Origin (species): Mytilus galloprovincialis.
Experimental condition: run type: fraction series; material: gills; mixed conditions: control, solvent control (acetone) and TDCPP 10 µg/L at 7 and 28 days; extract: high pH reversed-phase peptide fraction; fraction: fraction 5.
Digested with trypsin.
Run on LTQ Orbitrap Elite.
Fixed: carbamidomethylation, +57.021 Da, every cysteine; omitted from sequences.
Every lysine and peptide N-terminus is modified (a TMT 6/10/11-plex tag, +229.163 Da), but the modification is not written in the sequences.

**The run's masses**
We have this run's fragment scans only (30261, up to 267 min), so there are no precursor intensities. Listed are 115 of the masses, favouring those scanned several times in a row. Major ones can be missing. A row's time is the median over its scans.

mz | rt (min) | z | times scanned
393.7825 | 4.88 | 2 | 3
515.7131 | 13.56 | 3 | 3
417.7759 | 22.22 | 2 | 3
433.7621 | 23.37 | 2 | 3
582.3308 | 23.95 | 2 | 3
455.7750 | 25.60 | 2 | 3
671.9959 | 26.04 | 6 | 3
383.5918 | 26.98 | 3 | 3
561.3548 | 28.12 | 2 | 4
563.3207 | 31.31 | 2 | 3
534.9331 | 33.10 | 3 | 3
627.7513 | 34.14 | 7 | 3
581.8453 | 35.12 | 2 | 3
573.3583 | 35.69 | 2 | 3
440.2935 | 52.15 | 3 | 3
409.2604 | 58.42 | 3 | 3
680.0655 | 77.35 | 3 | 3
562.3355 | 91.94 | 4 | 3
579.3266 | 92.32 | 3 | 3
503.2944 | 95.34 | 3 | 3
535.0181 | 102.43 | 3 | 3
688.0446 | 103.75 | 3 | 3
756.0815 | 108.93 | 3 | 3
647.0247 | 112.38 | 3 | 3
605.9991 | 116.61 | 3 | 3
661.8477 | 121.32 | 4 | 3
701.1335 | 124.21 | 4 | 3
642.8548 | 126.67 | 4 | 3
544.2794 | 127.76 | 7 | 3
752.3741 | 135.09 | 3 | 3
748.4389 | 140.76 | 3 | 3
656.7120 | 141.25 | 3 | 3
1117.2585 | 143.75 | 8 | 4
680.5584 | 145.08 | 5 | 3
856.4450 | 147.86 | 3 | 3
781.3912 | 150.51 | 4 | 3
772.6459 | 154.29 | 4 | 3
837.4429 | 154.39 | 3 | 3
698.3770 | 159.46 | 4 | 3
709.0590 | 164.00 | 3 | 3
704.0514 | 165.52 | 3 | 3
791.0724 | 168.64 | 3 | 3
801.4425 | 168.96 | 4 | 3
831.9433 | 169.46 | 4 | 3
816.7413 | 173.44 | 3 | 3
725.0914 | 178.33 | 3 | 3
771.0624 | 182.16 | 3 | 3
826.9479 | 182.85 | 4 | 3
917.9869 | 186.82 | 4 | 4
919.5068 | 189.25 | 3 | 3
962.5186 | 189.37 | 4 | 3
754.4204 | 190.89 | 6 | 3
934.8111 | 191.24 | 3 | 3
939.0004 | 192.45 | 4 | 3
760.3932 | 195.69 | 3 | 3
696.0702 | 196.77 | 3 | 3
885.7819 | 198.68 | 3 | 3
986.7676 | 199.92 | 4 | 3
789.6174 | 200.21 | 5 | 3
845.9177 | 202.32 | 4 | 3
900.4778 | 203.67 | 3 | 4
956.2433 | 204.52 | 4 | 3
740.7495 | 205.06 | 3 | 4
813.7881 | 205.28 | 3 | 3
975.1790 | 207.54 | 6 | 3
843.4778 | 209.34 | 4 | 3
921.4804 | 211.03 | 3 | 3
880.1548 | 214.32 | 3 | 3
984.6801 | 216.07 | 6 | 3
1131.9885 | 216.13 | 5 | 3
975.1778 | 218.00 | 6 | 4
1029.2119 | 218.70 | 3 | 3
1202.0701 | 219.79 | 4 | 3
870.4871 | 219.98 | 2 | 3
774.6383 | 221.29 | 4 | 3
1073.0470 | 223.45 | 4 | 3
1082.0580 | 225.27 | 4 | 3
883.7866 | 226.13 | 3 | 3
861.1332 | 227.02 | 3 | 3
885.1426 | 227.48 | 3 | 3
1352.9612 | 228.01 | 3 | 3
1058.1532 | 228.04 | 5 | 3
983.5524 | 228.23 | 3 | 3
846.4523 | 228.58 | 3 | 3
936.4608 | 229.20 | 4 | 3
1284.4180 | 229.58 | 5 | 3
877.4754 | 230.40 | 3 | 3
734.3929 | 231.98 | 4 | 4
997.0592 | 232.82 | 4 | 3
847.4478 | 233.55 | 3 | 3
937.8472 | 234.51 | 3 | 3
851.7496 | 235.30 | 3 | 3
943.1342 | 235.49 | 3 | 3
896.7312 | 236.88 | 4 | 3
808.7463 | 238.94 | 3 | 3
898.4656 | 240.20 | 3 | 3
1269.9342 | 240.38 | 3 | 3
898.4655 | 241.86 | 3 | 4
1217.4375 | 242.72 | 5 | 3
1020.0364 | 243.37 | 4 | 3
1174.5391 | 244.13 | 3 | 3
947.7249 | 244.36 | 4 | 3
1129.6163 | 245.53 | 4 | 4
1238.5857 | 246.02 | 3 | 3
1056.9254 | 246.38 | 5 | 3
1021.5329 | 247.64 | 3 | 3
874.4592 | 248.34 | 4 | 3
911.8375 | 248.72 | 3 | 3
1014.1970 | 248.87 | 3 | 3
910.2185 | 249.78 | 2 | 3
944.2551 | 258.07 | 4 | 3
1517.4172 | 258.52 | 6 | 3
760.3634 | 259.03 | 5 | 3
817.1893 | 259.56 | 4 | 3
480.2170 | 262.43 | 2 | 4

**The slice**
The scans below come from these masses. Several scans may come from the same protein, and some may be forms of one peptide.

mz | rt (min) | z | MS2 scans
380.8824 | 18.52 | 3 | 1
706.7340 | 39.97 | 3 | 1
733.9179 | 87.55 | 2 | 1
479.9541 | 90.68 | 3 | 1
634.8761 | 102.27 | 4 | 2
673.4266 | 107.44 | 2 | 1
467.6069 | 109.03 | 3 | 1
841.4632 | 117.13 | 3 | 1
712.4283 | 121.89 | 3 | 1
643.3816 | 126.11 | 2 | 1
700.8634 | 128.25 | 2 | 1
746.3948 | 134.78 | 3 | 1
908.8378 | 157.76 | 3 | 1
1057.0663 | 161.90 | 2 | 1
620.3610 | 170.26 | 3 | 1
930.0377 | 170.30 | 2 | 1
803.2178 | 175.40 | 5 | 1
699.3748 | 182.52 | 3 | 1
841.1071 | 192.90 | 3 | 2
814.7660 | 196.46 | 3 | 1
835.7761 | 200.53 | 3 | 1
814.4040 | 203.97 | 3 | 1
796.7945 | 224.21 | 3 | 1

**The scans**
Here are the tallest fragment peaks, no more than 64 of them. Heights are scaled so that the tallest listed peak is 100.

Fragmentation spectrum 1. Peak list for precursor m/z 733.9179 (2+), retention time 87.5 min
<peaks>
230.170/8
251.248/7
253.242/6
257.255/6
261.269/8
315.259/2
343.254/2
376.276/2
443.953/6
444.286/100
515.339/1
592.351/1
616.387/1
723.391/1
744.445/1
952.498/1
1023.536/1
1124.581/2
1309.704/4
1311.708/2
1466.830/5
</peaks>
Peaks accounted for:
230.170  intact tag
1466.830  p
315.259  a1
343.254  b1
376.276  y1
1124.581  y8
592.351  y3
744.445  b5
723.391  y4
515.339  b3
952.498  y6
616.387  b4
1023.536  y7
Likeliest peptide: ITATQMSEK
How sure: good
Not ruled out: none found

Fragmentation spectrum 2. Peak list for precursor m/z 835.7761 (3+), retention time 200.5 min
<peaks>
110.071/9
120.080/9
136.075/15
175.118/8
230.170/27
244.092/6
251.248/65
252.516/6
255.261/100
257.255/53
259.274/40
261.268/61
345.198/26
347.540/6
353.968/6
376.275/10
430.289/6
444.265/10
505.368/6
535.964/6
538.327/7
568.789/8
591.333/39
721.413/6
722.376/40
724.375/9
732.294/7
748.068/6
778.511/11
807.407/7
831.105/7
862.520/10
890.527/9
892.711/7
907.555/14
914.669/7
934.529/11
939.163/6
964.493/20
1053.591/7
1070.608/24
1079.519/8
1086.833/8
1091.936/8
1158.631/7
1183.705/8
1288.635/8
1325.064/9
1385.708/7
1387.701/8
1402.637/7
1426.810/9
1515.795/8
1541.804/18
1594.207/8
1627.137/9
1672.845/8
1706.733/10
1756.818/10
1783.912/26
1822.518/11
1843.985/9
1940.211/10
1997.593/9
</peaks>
Peaks accounted for:
722.376  b4
591.333  b3
230.170  intact tag
1783.912  y12
345.198  b1
1070.608  y6
964.493  b6
1541.804  y10
136.075  Y immonium
907.555  y5
778.511  y4
444.265  b2
120.080  F immonium
890.527  y5-17
1426.810  y9
1079.519  b7
175.118  y1
1183.705  y7
1053.591  y6-17
Likeliest peptide: DVFMLEDNELYEVFKR
How sure: firm
Not ruled out: none found

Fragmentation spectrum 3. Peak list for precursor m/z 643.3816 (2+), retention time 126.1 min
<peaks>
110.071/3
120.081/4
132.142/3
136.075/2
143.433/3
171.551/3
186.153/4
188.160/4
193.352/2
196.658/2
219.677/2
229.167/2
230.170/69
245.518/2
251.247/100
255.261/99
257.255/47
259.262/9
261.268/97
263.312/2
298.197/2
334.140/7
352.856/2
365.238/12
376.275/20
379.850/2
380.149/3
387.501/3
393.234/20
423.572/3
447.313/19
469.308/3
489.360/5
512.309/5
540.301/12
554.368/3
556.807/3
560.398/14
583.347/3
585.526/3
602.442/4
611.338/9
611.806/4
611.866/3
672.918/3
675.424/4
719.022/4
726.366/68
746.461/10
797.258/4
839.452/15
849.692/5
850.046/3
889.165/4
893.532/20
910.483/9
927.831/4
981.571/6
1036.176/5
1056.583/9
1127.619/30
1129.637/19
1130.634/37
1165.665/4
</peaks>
Peaks accounted for:
230.170  intact tag
726.366  b4
376.275  y1
393.234  b1
893.532  y6
447.313  y2
839.452  b5
560.398  y3
540.301  b2
365.238  a1
746.461  y5
910.483  b6
611.338  b3
334.140  FAD internal
512.309  a2
675.424  y4
120.081  F immonium
583.347  a3
136.075  Y immonium
Likeliest peptide: YFADIAK
How sure: firm
Not ruled out: none found

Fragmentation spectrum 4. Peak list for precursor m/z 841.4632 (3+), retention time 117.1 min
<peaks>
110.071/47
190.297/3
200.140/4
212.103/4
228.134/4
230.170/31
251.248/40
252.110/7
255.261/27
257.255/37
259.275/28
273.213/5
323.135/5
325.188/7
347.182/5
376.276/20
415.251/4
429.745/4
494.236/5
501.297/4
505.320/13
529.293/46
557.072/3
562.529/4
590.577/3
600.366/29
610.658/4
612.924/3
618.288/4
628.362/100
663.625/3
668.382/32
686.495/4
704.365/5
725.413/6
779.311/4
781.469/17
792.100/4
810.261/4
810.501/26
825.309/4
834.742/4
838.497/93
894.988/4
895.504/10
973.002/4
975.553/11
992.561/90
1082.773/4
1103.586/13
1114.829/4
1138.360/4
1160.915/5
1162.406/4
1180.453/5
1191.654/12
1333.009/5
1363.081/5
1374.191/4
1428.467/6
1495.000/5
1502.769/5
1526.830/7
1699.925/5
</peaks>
Peaks accounted for:
628.362  b4
838.497  b6
992.561  y6
110.071  H immonium
529.293  b3
668.382  y3
230.170  intact tag
600.366  a4
810.501  a6
376.276  y1
781.469  y4
505.320  y2
1103.586  y7-17
1191.654  y8
975.553  b7
895.504  y5
325.188  PNL internal
252.110  HN internal
725.413  b5
273.213  a1
494.236  HNLE internal
212.103  PN internal
200.140  NL-28 internal
501.297  a3
228.134  NL internal
415.251  b2
Likeliest peptide: ANNVPIHNLEAQPNLYEK
How sure: firm
Not ruled out: none found

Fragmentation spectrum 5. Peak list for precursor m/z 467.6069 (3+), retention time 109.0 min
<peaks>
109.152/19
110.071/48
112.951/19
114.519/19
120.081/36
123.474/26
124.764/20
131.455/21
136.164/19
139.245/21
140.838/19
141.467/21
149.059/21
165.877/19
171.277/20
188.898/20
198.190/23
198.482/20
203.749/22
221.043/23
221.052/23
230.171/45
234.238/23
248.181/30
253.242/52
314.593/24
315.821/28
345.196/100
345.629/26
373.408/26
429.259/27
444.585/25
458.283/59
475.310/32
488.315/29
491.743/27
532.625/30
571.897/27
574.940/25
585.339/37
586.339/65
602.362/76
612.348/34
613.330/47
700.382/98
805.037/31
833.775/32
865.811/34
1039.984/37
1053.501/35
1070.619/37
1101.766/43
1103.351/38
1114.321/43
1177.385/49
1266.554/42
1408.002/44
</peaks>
Peaks accounted for:
345.196  b1
700.382  b4
602.362  y5
586.339  b3
458.283  b2
230.171  intact tag
585.339  y5-17
488.315  y4
Likeliest peptide: DLQNVNVTLR
How sure: firm
Not ruled out: none found

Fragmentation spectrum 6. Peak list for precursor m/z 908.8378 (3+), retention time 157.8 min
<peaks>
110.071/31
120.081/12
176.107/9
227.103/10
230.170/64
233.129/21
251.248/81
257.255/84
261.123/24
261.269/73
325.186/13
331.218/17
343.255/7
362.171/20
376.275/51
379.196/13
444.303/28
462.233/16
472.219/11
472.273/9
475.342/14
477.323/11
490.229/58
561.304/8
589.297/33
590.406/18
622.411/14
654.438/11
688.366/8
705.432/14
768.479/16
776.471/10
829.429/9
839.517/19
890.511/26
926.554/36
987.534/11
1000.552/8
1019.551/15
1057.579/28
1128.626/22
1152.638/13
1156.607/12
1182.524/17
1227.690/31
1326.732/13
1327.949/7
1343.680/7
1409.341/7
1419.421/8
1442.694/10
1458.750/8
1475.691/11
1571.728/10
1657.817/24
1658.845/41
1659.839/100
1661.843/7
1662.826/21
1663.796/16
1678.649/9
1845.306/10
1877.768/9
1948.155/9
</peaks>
Peaks accounted for:
230.170  intact tag
376.275  y1
926.554  b7
110.071  H immonium
444.303  b2
890.511  y6
839.517  b6
590.406  y3
331.218  b1
768.479  b5
1019.551  y7
705.432  y4
325.186  PLN internal
1326.732  y10
1152.638  b9
1156.607  y8
120.081  F immonium
654.438  b4
477.323  y2
776.471  y5
Likeliest peptide: TLPLNASPEVFGLHENADITK
How sure: firm
Not ruled out: none found

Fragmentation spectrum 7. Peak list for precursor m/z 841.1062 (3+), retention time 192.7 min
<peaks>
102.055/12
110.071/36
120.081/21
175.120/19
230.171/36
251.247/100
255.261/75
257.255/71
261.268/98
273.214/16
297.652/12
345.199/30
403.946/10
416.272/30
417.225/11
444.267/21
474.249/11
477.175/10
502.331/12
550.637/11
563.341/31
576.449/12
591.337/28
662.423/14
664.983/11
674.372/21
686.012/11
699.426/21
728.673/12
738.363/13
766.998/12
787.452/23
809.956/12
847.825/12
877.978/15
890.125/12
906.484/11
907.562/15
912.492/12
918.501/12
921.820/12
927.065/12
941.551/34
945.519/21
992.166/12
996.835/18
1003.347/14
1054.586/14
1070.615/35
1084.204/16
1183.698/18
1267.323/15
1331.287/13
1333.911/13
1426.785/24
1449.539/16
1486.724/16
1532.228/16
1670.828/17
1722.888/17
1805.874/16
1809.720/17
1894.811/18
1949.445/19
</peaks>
Against scan 2, the neutral mass is about 15.99 Da heavier. Recurring here: that scan's b1, b2, b3, y1, y5, y6, y7 and y9. Shifted by that mass: that scan's b4 to 738.363.
Peaks accounted for:
230.171  intact tag
1070.615  y6
563.341  a3
345.199  b1
416.272  a2
591.337  b3
1426.785  y9
787.452  b5-64
444.267  b2
674.372  b4-64
120.081  F immonium
175.120  y1
1183.698  y7
1670.828  y11
907.562  y5
662.423  y3-17
738.363  b4
102.055  E immonium
Likeliest peptide: DVFM[+15.9949]LEDNELYEVFKR
How sure: firm
Not ruled out: none found

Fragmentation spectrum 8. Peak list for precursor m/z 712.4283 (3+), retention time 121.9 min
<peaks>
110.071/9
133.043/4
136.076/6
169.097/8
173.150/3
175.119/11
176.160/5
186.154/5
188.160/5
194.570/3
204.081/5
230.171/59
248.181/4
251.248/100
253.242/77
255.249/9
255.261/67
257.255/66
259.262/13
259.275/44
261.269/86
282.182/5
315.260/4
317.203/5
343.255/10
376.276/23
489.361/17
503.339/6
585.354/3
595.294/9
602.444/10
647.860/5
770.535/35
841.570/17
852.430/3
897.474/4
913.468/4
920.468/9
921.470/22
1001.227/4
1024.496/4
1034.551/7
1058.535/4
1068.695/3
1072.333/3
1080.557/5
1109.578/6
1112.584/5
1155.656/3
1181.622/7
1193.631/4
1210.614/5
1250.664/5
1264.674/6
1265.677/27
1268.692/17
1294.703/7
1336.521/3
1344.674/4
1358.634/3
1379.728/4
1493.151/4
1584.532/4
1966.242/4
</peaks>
Peaks accounted for:
230.171  intact tag
770.535  y5
376.276  y1
841.570  y6
489.361  y2
602.444  y3
595.294  b3
1294.703  b7
1181.622  b6
136.076  Y immonium
317.203  b1
647.860  b7^2
1068.695  y8
Likeliest peptide: SYDKDNIAPAIIK
How sure: firm
Not ruled out: none found

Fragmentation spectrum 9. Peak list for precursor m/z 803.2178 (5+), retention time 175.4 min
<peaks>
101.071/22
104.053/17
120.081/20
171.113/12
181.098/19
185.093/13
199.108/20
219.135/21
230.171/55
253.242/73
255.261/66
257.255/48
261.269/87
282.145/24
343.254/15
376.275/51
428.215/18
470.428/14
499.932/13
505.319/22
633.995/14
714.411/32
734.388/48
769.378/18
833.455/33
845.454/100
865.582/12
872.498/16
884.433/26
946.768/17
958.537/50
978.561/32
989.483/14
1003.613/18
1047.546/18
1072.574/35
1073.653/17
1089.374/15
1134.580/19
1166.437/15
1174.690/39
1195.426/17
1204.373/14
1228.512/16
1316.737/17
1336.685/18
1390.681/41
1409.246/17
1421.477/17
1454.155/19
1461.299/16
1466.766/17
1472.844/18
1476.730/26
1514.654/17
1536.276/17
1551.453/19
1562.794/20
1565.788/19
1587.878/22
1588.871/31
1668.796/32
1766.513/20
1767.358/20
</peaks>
Peaks accounted for:
230.171  intact tag
376.275  y1
1390.681  b7
1174.690  y8
1668.796  b9
978.561  b4
1588.871  y12+i
884.433  b10^2
101.071  Q immonium
1587.878  y12
120.081  F immonium
769.378  b8^2
428.215  PTTQ internal
1472.844  y11
104.053  M immonium
1073.653  y7
872.498  y5-17
Likeliest peptide: EFKDCHDFMVVPTTQMN[+0.9840]GLQTAIDELRK
How sure: good
Not ruled out: none found

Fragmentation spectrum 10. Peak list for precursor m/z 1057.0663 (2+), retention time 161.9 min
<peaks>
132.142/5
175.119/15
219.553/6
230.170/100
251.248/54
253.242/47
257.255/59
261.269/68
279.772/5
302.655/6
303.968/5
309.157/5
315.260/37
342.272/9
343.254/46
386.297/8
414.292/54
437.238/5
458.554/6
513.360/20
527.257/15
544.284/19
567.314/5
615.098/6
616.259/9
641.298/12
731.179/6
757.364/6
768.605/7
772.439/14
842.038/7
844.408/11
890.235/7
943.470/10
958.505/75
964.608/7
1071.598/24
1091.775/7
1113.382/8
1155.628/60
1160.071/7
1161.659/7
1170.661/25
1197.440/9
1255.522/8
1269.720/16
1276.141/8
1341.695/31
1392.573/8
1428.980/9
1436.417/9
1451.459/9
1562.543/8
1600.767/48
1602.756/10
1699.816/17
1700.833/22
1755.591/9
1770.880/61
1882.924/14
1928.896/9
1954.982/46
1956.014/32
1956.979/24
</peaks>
Peaks accounted for:
230.170  intact tag
958.505  b8
1770.880  y17
1155.628  y10
414.292  b2
1600.767  y15
343.254  b1
315.260  a1
1341.695  y12
1170.661  b10
1071.598  b9
513.360  b3
544.284  y5
1269.720  b11
175.119  y1
527.257  y5-17
772.439  b6
641.298  y6-17
844.408  y7
943.470  y8
386.297  a2
Likeliest peptide: IAVGSDADIVVWNPNASR
How sure: firm
Not ruled out: none found

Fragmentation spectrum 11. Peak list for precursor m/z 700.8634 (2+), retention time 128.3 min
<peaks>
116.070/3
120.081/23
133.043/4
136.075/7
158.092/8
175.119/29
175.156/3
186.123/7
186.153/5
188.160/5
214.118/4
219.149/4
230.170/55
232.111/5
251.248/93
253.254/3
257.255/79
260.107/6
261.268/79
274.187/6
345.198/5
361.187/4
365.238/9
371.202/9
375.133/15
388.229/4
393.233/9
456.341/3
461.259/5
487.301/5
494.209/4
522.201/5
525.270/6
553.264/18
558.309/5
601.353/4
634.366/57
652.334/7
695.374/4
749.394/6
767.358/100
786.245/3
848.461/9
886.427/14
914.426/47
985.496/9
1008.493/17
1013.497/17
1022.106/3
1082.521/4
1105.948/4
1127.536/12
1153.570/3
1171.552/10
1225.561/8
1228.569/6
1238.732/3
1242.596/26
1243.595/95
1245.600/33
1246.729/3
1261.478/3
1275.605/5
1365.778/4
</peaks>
Peaks accounted for:
767.358  b4
634.366  y5
230.170  intact tag
914.426  b5
175.119  y1
120.081  F immonium
553.264  b2
1008.493  y8
1013.497  b6
375.133  CVD internal
886.427  a5
1127.536  b7
371.202  y3-17
848.461  y7
365.238  a1
393.233  b1
985.496  a6
158.092  y1-17
136.075  Y immonium
652.334  b3
749.394  y6
525.270  a2
274.187  y2
522.201  CVDF internal
487.301  y4
361.187  FVN internal
133.043  C(cam) immonium
388.229  y3
Likeliest peptide: YCVDFVNVR
How sure: firm
Not ruled out: none found

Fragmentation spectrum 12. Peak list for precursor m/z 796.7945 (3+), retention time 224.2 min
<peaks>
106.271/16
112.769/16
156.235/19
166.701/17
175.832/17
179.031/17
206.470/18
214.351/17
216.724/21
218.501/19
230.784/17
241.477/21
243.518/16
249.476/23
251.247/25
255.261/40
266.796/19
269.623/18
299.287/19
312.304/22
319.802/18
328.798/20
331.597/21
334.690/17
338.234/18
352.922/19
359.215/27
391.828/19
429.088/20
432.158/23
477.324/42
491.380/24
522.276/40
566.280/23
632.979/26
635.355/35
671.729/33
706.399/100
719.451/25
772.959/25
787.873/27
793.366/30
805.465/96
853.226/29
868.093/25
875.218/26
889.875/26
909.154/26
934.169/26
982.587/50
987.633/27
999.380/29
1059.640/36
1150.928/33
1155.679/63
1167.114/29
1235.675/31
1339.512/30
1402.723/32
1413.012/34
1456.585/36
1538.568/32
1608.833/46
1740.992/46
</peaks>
Peaks accounted for:
706.399  b4
805.465  b5
1155.679  y8
477.324  y2
522.276  b2
635.355  b3
359.215  b1
719.451  y4
566.280  PPLEE internal
Likeliest peptide: EYIAVLDSLPPLEEITK
How sure: firm
Not ruled out: none found

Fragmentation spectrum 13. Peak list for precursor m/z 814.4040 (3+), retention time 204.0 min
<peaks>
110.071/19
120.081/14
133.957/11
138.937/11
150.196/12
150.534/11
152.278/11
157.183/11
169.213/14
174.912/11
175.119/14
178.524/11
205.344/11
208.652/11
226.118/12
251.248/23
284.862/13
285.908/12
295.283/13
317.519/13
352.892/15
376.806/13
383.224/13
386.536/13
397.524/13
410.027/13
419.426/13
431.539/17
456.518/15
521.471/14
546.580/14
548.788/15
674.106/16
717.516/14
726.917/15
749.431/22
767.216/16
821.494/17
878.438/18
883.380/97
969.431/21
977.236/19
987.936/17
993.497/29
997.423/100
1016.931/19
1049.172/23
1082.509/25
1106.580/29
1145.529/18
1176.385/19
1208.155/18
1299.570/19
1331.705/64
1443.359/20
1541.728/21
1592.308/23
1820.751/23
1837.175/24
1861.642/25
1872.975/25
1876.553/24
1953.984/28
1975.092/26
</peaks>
Peaks accounted for:
997.423  b7
883.380  b6
1331.705  y11
993.497  y8
1106.580  y9
749.431  y6
969.431  a7
120.081  F immonium
175.119  y1
Likeliest peptide: CGYSADNIPQLEDISNFLR
How sure: good
Not ruled out: none found

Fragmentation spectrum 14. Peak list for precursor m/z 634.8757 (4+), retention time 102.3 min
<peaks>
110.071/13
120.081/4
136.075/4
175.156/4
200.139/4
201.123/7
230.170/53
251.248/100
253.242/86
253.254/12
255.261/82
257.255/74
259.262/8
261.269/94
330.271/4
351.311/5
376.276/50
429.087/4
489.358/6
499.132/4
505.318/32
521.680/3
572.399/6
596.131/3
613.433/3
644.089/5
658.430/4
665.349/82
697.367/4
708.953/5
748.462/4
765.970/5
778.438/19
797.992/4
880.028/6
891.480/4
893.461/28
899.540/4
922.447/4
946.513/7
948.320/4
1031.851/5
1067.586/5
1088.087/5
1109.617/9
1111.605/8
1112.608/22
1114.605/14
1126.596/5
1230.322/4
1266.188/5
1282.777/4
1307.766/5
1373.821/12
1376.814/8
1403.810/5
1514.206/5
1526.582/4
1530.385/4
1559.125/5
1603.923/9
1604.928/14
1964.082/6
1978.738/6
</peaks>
Peaks accounted for:
665.349  y3
230.170  intact tag
376.276  y1
505.318  y2
893.461  y5
778.438  y4
880.028  b9^2
708.953  b6^2
765.970  b7^2
658.430  b5^2
Likeliest peptide: KKELETNIDICEK
How sure: firm
Not ruled out: none found

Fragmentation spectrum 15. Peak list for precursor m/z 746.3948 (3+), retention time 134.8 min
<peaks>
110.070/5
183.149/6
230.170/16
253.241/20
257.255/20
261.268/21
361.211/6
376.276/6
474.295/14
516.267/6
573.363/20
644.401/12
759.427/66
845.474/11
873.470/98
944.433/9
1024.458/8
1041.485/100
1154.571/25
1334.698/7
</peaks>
Peaks accounted for:
1041.485  y9
873.470  b6
759.427  b5
1154.571  y10
573.363  b3
230.170  intact tag
474.295  b2
644.401  b4
845.474  a6
944.433  y8
1024.458  y9-17
361.211  b1
516.267  y4
110.070  H immonium
Likeliest peptide: MIVADNPIIPNNAEFHGR
How sure: firm
Not ruled out: none found

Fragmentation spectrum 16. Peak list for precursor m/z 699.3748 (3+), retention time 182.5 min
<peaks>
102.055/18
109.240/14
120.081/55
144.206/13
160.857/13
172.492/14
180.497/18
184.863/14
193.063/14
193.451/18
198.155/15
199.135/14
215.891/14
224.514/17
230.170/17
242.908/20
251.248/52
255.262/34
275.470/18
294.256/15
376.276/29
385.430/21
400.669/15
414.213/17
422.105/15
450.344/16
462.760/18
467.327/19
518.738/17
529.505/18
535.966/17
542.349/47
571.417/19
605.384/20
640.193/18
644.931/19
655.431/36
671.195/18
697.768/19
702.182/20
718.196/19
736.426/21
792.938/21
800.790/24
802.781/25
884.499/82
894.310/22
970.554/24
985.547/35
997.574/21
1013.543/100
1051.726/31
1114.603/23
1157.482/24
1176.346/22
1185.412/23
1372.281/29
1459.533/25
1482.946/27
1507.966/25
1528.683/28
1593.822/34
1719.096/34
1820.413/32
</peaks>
Peaks accounted for:
1013.543  b7
884.499  b6
120.081  F immonium
542.349  b3
655.431  b4
985.547  a7
376.276  y1
736.426  y4
605.384  y3
102.055  E immonium
230.170  intact tag
Likeliest peptide: LQALNDEFEAMTQK
How sure: firm
Not ruled out: none found

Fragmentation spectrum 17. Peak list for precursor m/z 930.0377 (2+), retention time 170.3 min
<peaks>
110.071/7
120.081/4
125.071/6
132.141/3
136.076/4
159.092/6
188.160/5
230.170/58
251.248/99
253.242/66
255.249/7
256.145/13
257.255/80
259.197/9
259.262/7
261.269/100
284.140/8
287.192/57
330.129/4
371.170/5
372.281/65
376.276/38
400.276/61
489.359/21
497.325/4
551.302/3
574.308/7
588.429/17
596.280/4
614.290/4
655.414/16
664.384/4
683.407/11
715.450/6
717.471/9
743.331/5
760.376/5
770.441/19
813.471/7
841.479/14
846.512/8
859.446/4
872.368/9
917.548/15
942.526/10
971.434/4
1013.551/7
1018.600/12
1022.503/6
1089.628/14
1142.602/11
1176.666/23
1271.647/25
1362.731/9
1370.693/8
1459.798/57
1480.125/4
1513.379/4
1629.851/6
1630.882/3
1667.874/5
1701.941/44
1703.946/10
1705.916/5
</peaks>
Peaks accounted for:
372.281  a2
400.276  b2
230.170  intact tag
1459.798  y11
287.192  b1
376.276  y1
1271.647  b10
1176.666  y9
489.359  y2
770.441  b5
588.429  y3
655.414  a4
917.548  y6
1089.628  y8
841.479  b6
256.145  PW-28 internal
1018.600  y7
1142.602  b9
683.407  b4
942.526  b7
717.471  y4
259.197  a1
1362.731  y10
846.512  y5
284.140  PW internal
1013.551  b8
159.092  W immonium
371.170  PWS internal
614.290  PWSATA internal
330.129  AEE internal
497.325  b3
Likeliest peptide: GLPWSATAEEVLK
How sure: firm
Not ruled out: none found

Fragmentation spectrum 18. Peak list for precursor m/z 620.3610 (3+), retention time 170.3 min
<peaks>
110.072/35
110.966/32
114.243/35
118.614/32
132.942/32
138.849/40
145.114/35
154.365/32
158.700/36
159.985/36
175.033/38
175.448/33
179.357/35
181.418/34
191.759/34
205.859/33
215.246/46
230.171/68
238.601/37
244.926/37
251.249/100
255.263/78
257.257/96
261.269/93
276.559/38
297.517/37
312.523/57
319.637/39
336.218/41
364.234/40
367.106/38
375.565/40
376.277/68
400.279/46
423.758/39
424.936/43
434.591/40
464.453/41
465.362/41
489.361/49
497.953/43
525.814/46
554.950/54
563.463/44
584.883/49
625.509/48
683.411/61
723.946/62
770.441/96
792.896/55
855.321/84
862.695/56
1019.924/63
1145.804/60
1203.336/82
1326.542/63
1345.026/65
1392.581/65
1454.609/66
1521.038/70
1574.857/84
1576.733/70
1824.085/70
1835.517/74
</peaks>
Same neutral mass as scan 17, at another charge and at about the same time. The peaks in common include scan 17's b2, b4, b5, y1 and y2.
Peaks accounted for:
770.441  b5
376.277  y1
230.171  intact tag
683.411  b4
489.361  y2
400.279  b2
423.758  y5^2
Likeliest peptide: GLPWSATAEEVLK
How sure: good
Not ruled out: none found

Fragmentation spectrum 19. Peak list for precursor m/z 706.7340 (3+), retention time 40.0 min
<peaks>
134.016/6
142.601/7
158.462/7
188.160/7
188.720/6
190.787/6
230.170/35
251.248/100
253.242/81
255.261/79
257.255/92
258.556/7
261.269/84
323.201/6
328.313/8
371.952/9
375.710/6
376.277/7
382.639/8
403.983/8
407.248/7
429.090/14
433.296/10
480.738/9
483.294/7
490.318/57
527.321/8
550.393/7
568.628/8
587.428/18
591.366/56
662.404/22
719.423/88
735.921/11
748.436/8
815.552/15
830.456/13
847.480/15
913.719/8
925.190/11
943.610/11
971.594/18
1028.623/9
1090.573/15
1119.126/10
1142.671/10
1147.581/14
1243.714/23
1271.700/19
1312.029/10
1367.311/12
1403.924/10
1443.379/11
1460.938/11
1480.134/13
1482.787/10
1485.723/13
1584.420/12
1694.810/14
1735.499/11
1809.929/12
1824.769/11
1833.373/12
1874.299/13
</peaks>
Peaks accounted for:
719.423  y6
490.318  y3
591.366  y4
230.170  intact tag
1243.714  a10
662.404  y5
1271.700  b10
587.428  b1
971.594  b6
847.480  y7
1090.573  y10
1147.581  y11
830.456  y7-17
943.610  a6
433.296  y2
1142.671  b9
1028.623  b7
376.277  y1
Likeliest peptide: KAGGAQGGGEQGATGGK
How sure: firm
Not ruled out: none found

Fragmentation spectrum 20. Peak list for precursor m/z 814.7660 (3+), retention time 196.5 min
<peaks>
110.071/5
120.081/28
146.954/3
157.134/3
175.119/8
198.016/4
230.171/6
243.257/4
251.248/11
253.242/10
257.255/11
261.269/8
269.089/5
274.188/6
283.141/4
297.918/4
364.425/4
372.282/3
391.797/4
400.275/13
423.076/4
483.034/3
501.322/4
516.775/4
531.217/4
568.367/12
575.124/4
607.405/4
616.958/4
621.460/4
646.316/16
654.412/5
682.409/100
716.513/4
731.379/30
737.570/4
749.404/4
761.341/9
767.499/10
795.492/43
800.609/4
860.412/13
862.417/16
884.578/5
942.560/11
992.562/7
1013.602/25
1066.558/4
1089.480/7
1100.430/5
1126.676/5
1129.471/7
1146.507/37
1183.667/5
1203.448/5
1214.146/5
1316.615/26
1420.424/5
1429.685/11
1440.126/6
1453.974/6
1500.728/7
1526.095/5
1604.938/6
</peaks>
Peaks accounted for:
682.409  b5
795.492  b6
1146.507  y10
120.081  F immonium
1316.615  y12
1013.602  b8
646.316  y5
400.275  b2
860.412  y7
568.367  b4
1429.685  y13
942.560  b7
767.499  a6
761.341  y6
175.119  y1
1500.728  y14
1129.471  y10-17
1089.480  y9
274.188  y2
230.171  intact tag
654.412  a5
1126.676  b9
283.141  PAN internal
372.282  a2
Likeliest peptide: GLPANLFAIGIGNDVDENEVR
How sure: firm
Not ruled out: none found

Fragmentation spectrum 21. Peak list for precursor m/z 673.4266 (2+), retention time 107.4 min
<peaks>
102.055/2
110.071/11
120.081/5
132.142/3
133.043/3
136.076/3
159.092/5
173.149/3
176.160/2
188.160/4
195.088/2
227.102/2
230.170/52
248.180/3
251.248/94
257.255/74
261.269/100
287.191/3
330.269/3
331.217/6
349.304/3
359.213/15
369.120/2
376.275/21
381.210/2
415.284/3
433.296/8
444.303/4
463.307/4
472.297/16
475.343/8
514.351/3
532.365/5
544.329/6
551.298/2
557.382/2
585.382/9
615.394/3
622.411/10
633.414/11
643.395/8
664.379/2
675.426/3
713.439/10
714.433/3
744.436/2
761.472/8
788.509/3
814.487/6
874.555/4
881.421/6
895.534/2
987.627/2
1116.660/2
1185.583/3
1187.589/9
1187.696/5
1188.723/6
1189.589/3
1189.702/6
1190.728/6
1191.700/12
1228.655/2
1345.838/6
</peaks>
Peaks accounted for:
230.170  intact tag
376.275  y1
472.297  b2
359.213  b1
633.414  y4
713.439  b4
585.382  b3
761.472  y5
433.296  y2
814.487  b5
331.217  a1
1345.838  p
532.365  y3
874.555  y6
444.303  a2
514.351  y3-18
415.284  y2-18
557.382  a3
102.055  E immonium
Likeliest peptide: ELIQTVGK
How sure: firm
Not ruled out: none found

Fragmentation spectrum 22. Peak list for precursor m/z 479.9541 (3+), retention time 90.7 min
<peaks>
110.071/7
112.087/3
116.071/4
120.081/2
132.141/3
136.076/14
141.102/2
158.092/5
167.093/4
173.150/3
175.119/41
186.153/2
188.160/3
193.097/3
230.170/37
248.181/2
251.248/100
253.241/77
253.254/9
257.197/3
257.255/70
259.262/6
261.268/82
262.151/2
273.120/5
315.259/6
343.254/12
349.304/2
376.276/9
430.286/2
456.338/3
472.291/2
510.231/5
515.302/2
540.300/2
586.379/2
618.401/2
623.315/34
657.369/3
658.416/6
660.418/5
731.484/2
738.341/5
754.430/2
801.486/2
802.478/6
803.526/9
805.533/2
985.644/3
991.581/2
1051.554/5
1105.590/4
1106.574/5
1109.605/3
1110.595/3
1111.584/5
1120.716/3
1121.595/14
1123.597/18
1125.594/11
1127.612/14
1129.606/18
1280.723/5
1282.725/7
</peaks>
Peaks accounted for:
175.119  y1
230.170  intact tag
623.315  y5
136.076  Y immonium
343.254  b1
315.259  a1
158.092  y1-17
273.120  y2-17
510.231  y4
738.341  y6
112.087  R-17 immonium
985.644  b5
Likeliest peptide: LKDLGYDR
How sure: firm
Not ruled out: none found

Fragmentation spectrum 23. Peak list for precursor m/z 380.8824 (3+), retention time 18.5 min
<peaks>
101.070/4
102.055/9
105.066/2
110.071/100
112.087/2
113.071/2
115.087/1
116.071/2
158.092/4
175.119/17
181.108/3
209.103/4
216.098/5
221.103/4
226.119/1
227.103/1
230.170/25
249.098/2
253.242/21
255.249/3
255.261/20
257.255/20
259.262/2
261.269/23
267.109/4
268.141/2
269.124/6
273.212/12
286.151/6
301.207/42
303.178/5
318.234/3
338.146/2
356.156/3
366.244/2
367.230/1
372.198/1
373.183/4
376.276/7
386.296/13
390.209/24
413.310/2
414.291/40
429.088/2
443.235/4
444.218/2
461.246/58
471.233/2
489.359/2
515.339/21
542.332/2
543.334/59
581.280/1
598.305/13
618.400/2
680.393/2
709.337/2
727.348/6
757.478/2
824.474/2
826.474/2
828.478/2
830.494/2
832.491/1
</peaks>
Peaks accounted for:
110.071  H immonium
543.334  b3
461.246  y4
301.207  b1
414.291  b2
230.170  intact tag
390.209  y3
515.339  a3
175.119  y1
386.296  a2
598.305  y5
273.212  a1
102.055  E immonium
727.348  y6
286.151  y2-17
216.098  SQ internal
303.178  y2
373.183  y3-17
443.235  y4-18
267.109  EH internal
101.070  Q immonium
209.103  HA internal
158.092  y1-17
181.108  HA-28 internal
249.098  EH-18 internal
112.087  R-17 immonium
444.218  y4-17
338.146  EHA internal
680.393  b4
709.337  y6-18
372.198  y3-18
581.280  y5-17
Likeliest peptide: AIEHASQR
How sure: firm
Not ruled out: none found

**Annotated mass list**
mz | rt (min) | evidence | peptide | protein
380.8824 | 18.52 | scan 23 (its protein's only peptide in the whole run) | AIEHASQR | Very long-chain specific acyl-CoA dehydrogenase, mitochondrial (A0A8B6BWA9) (rests on one peptide)
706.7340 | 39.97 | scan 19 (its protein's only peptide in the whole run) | KAGGAQGGGEQGATGGK | Small EDRK-rich factor-like N-terminal domain-containing protein (A0A8B6C3V1) (rests on one peptide)
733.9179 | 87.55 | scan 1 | ITATQMSEK | dihydropyrimidinase (A0A8B6H9E3)
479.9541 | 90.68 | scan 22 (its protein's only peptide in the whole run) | LKDLGYDR | Tctex1 domain-containing protein 2 (A0A8B6ER90) (rests on one peptide)
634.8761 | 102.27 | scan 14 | KKELETNIDICEK | Dynein axonemal heavy chain 7 (A0A8B6GAC6)
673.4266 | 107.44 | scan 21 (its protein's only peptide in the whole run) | ELIQTVGK | Reactive oxygen species modulator 1 (A0A3R5Q6I5) (rests on one peptide)
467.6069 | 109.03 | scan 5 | DLQNVNVTLR | Prohibitin (A0A8B6G5S6)
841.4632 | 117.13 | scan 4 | ANNVPIHNLEAQPNLYEK | Transporter (A0A8B6HK91)
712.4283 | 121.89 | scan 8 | SYDKDNIAPAIIK | Dynein axonemal heavy chain 7 (A0A8B6GAC6)
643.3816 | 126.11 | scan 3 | YFADIAK | phenylalanine 4-monooxygenase (A0A8B6G0G5)
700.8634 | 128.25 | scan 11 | YCVDFVNVR | Transporter (A0A8B6HK91)
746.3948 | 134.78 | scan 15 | MIVADNPIIPNNAEFHGR | dihydropyrimidinase (A0A8B6H9E3)
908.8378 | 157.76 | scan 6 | TLPLNASPEVFGLHENADITK | Dynein axonemal heavy chain 7 (A0A8B6GAC6)
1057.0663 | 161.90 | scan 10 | IAVGSDADIVVWNPNASR | dihydropyrimidinase (A0A8B6H9E3)
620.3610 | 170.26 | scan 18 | GLPWSATAEEVLK | Heterogeneous nuclear ribonucleoprotein F/H (A0A8B6DV60)
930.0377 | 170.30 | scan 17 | GLPWSATAEEVLK | Heterogeneous nuclear ribonucleoprotein F/H (A0A8B6DV60)
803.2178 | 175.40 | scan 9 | EFKDCHDFMVVPTTQMN[+0.9840]GLQTAIDELRK | phenylalanine 4-monooxygenase (A0A8B6G0G5)
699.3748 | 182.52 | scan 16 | LQALNDEFEAMTQK | Dynein axonemal heavy chain 7 (A0A8B6GAC6)
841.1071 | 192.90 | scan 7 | DVFM[+15.9949]LEDNELYEVFKR | dihydropyrimidinase (A0A8B6H9E3)
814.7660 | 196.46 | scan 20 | GLPANLFAIGIGNDVDENEVR | VWFA domain-containing protein (A0A8B6EJR9)
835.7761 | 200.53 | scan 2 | DVFMLEDNELYEVFKR | dihydropyrimidinase (A0A8B6H9E3)
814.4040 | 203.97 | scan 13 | CGYSADNIPQLEDISNFLR | phenylalanine 4-monooxygenase (A0A8B6G0G5)
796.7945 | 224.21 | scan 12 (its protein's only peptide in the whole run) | EYIAVLDSLPPLEEITK | Tyr recombinase domain-containing protein (A0A8B6HSQ9) (rests on one peptide)

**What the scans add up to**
- Scans 1, 2, 7, 10 and 15: 4 peptides of dihydropyrimidinase (MGAL_10B083983, A0A8B6H9E3). These scans cover residues 216-231, 445-462 and 550-576 of its 622 residues.
- Scans 3, 9 and 13: 3 peptides of phenylalanine 4-monooxygenase (MGAL_10B034355, A0A8B6G0G5). These scans cover residues 52-79, 132-138 and 189-207 of its 428 residues.
- Scans 4 and 11: 2 peptides of Transporter (MGAL_10B032290, A0A8B6HK91). These scans cover residues 151-159 and 603-620 of its 635 residues.
- Scans 6, 8, 14 and 16: 4 peptides of Dynein axonemal heavy chain 7 (MGAL_10B059751, A0A8B6GAC6). These scans cover residues 2049-2061, 2140-2166 and 2996-3016 of its 3324 residues.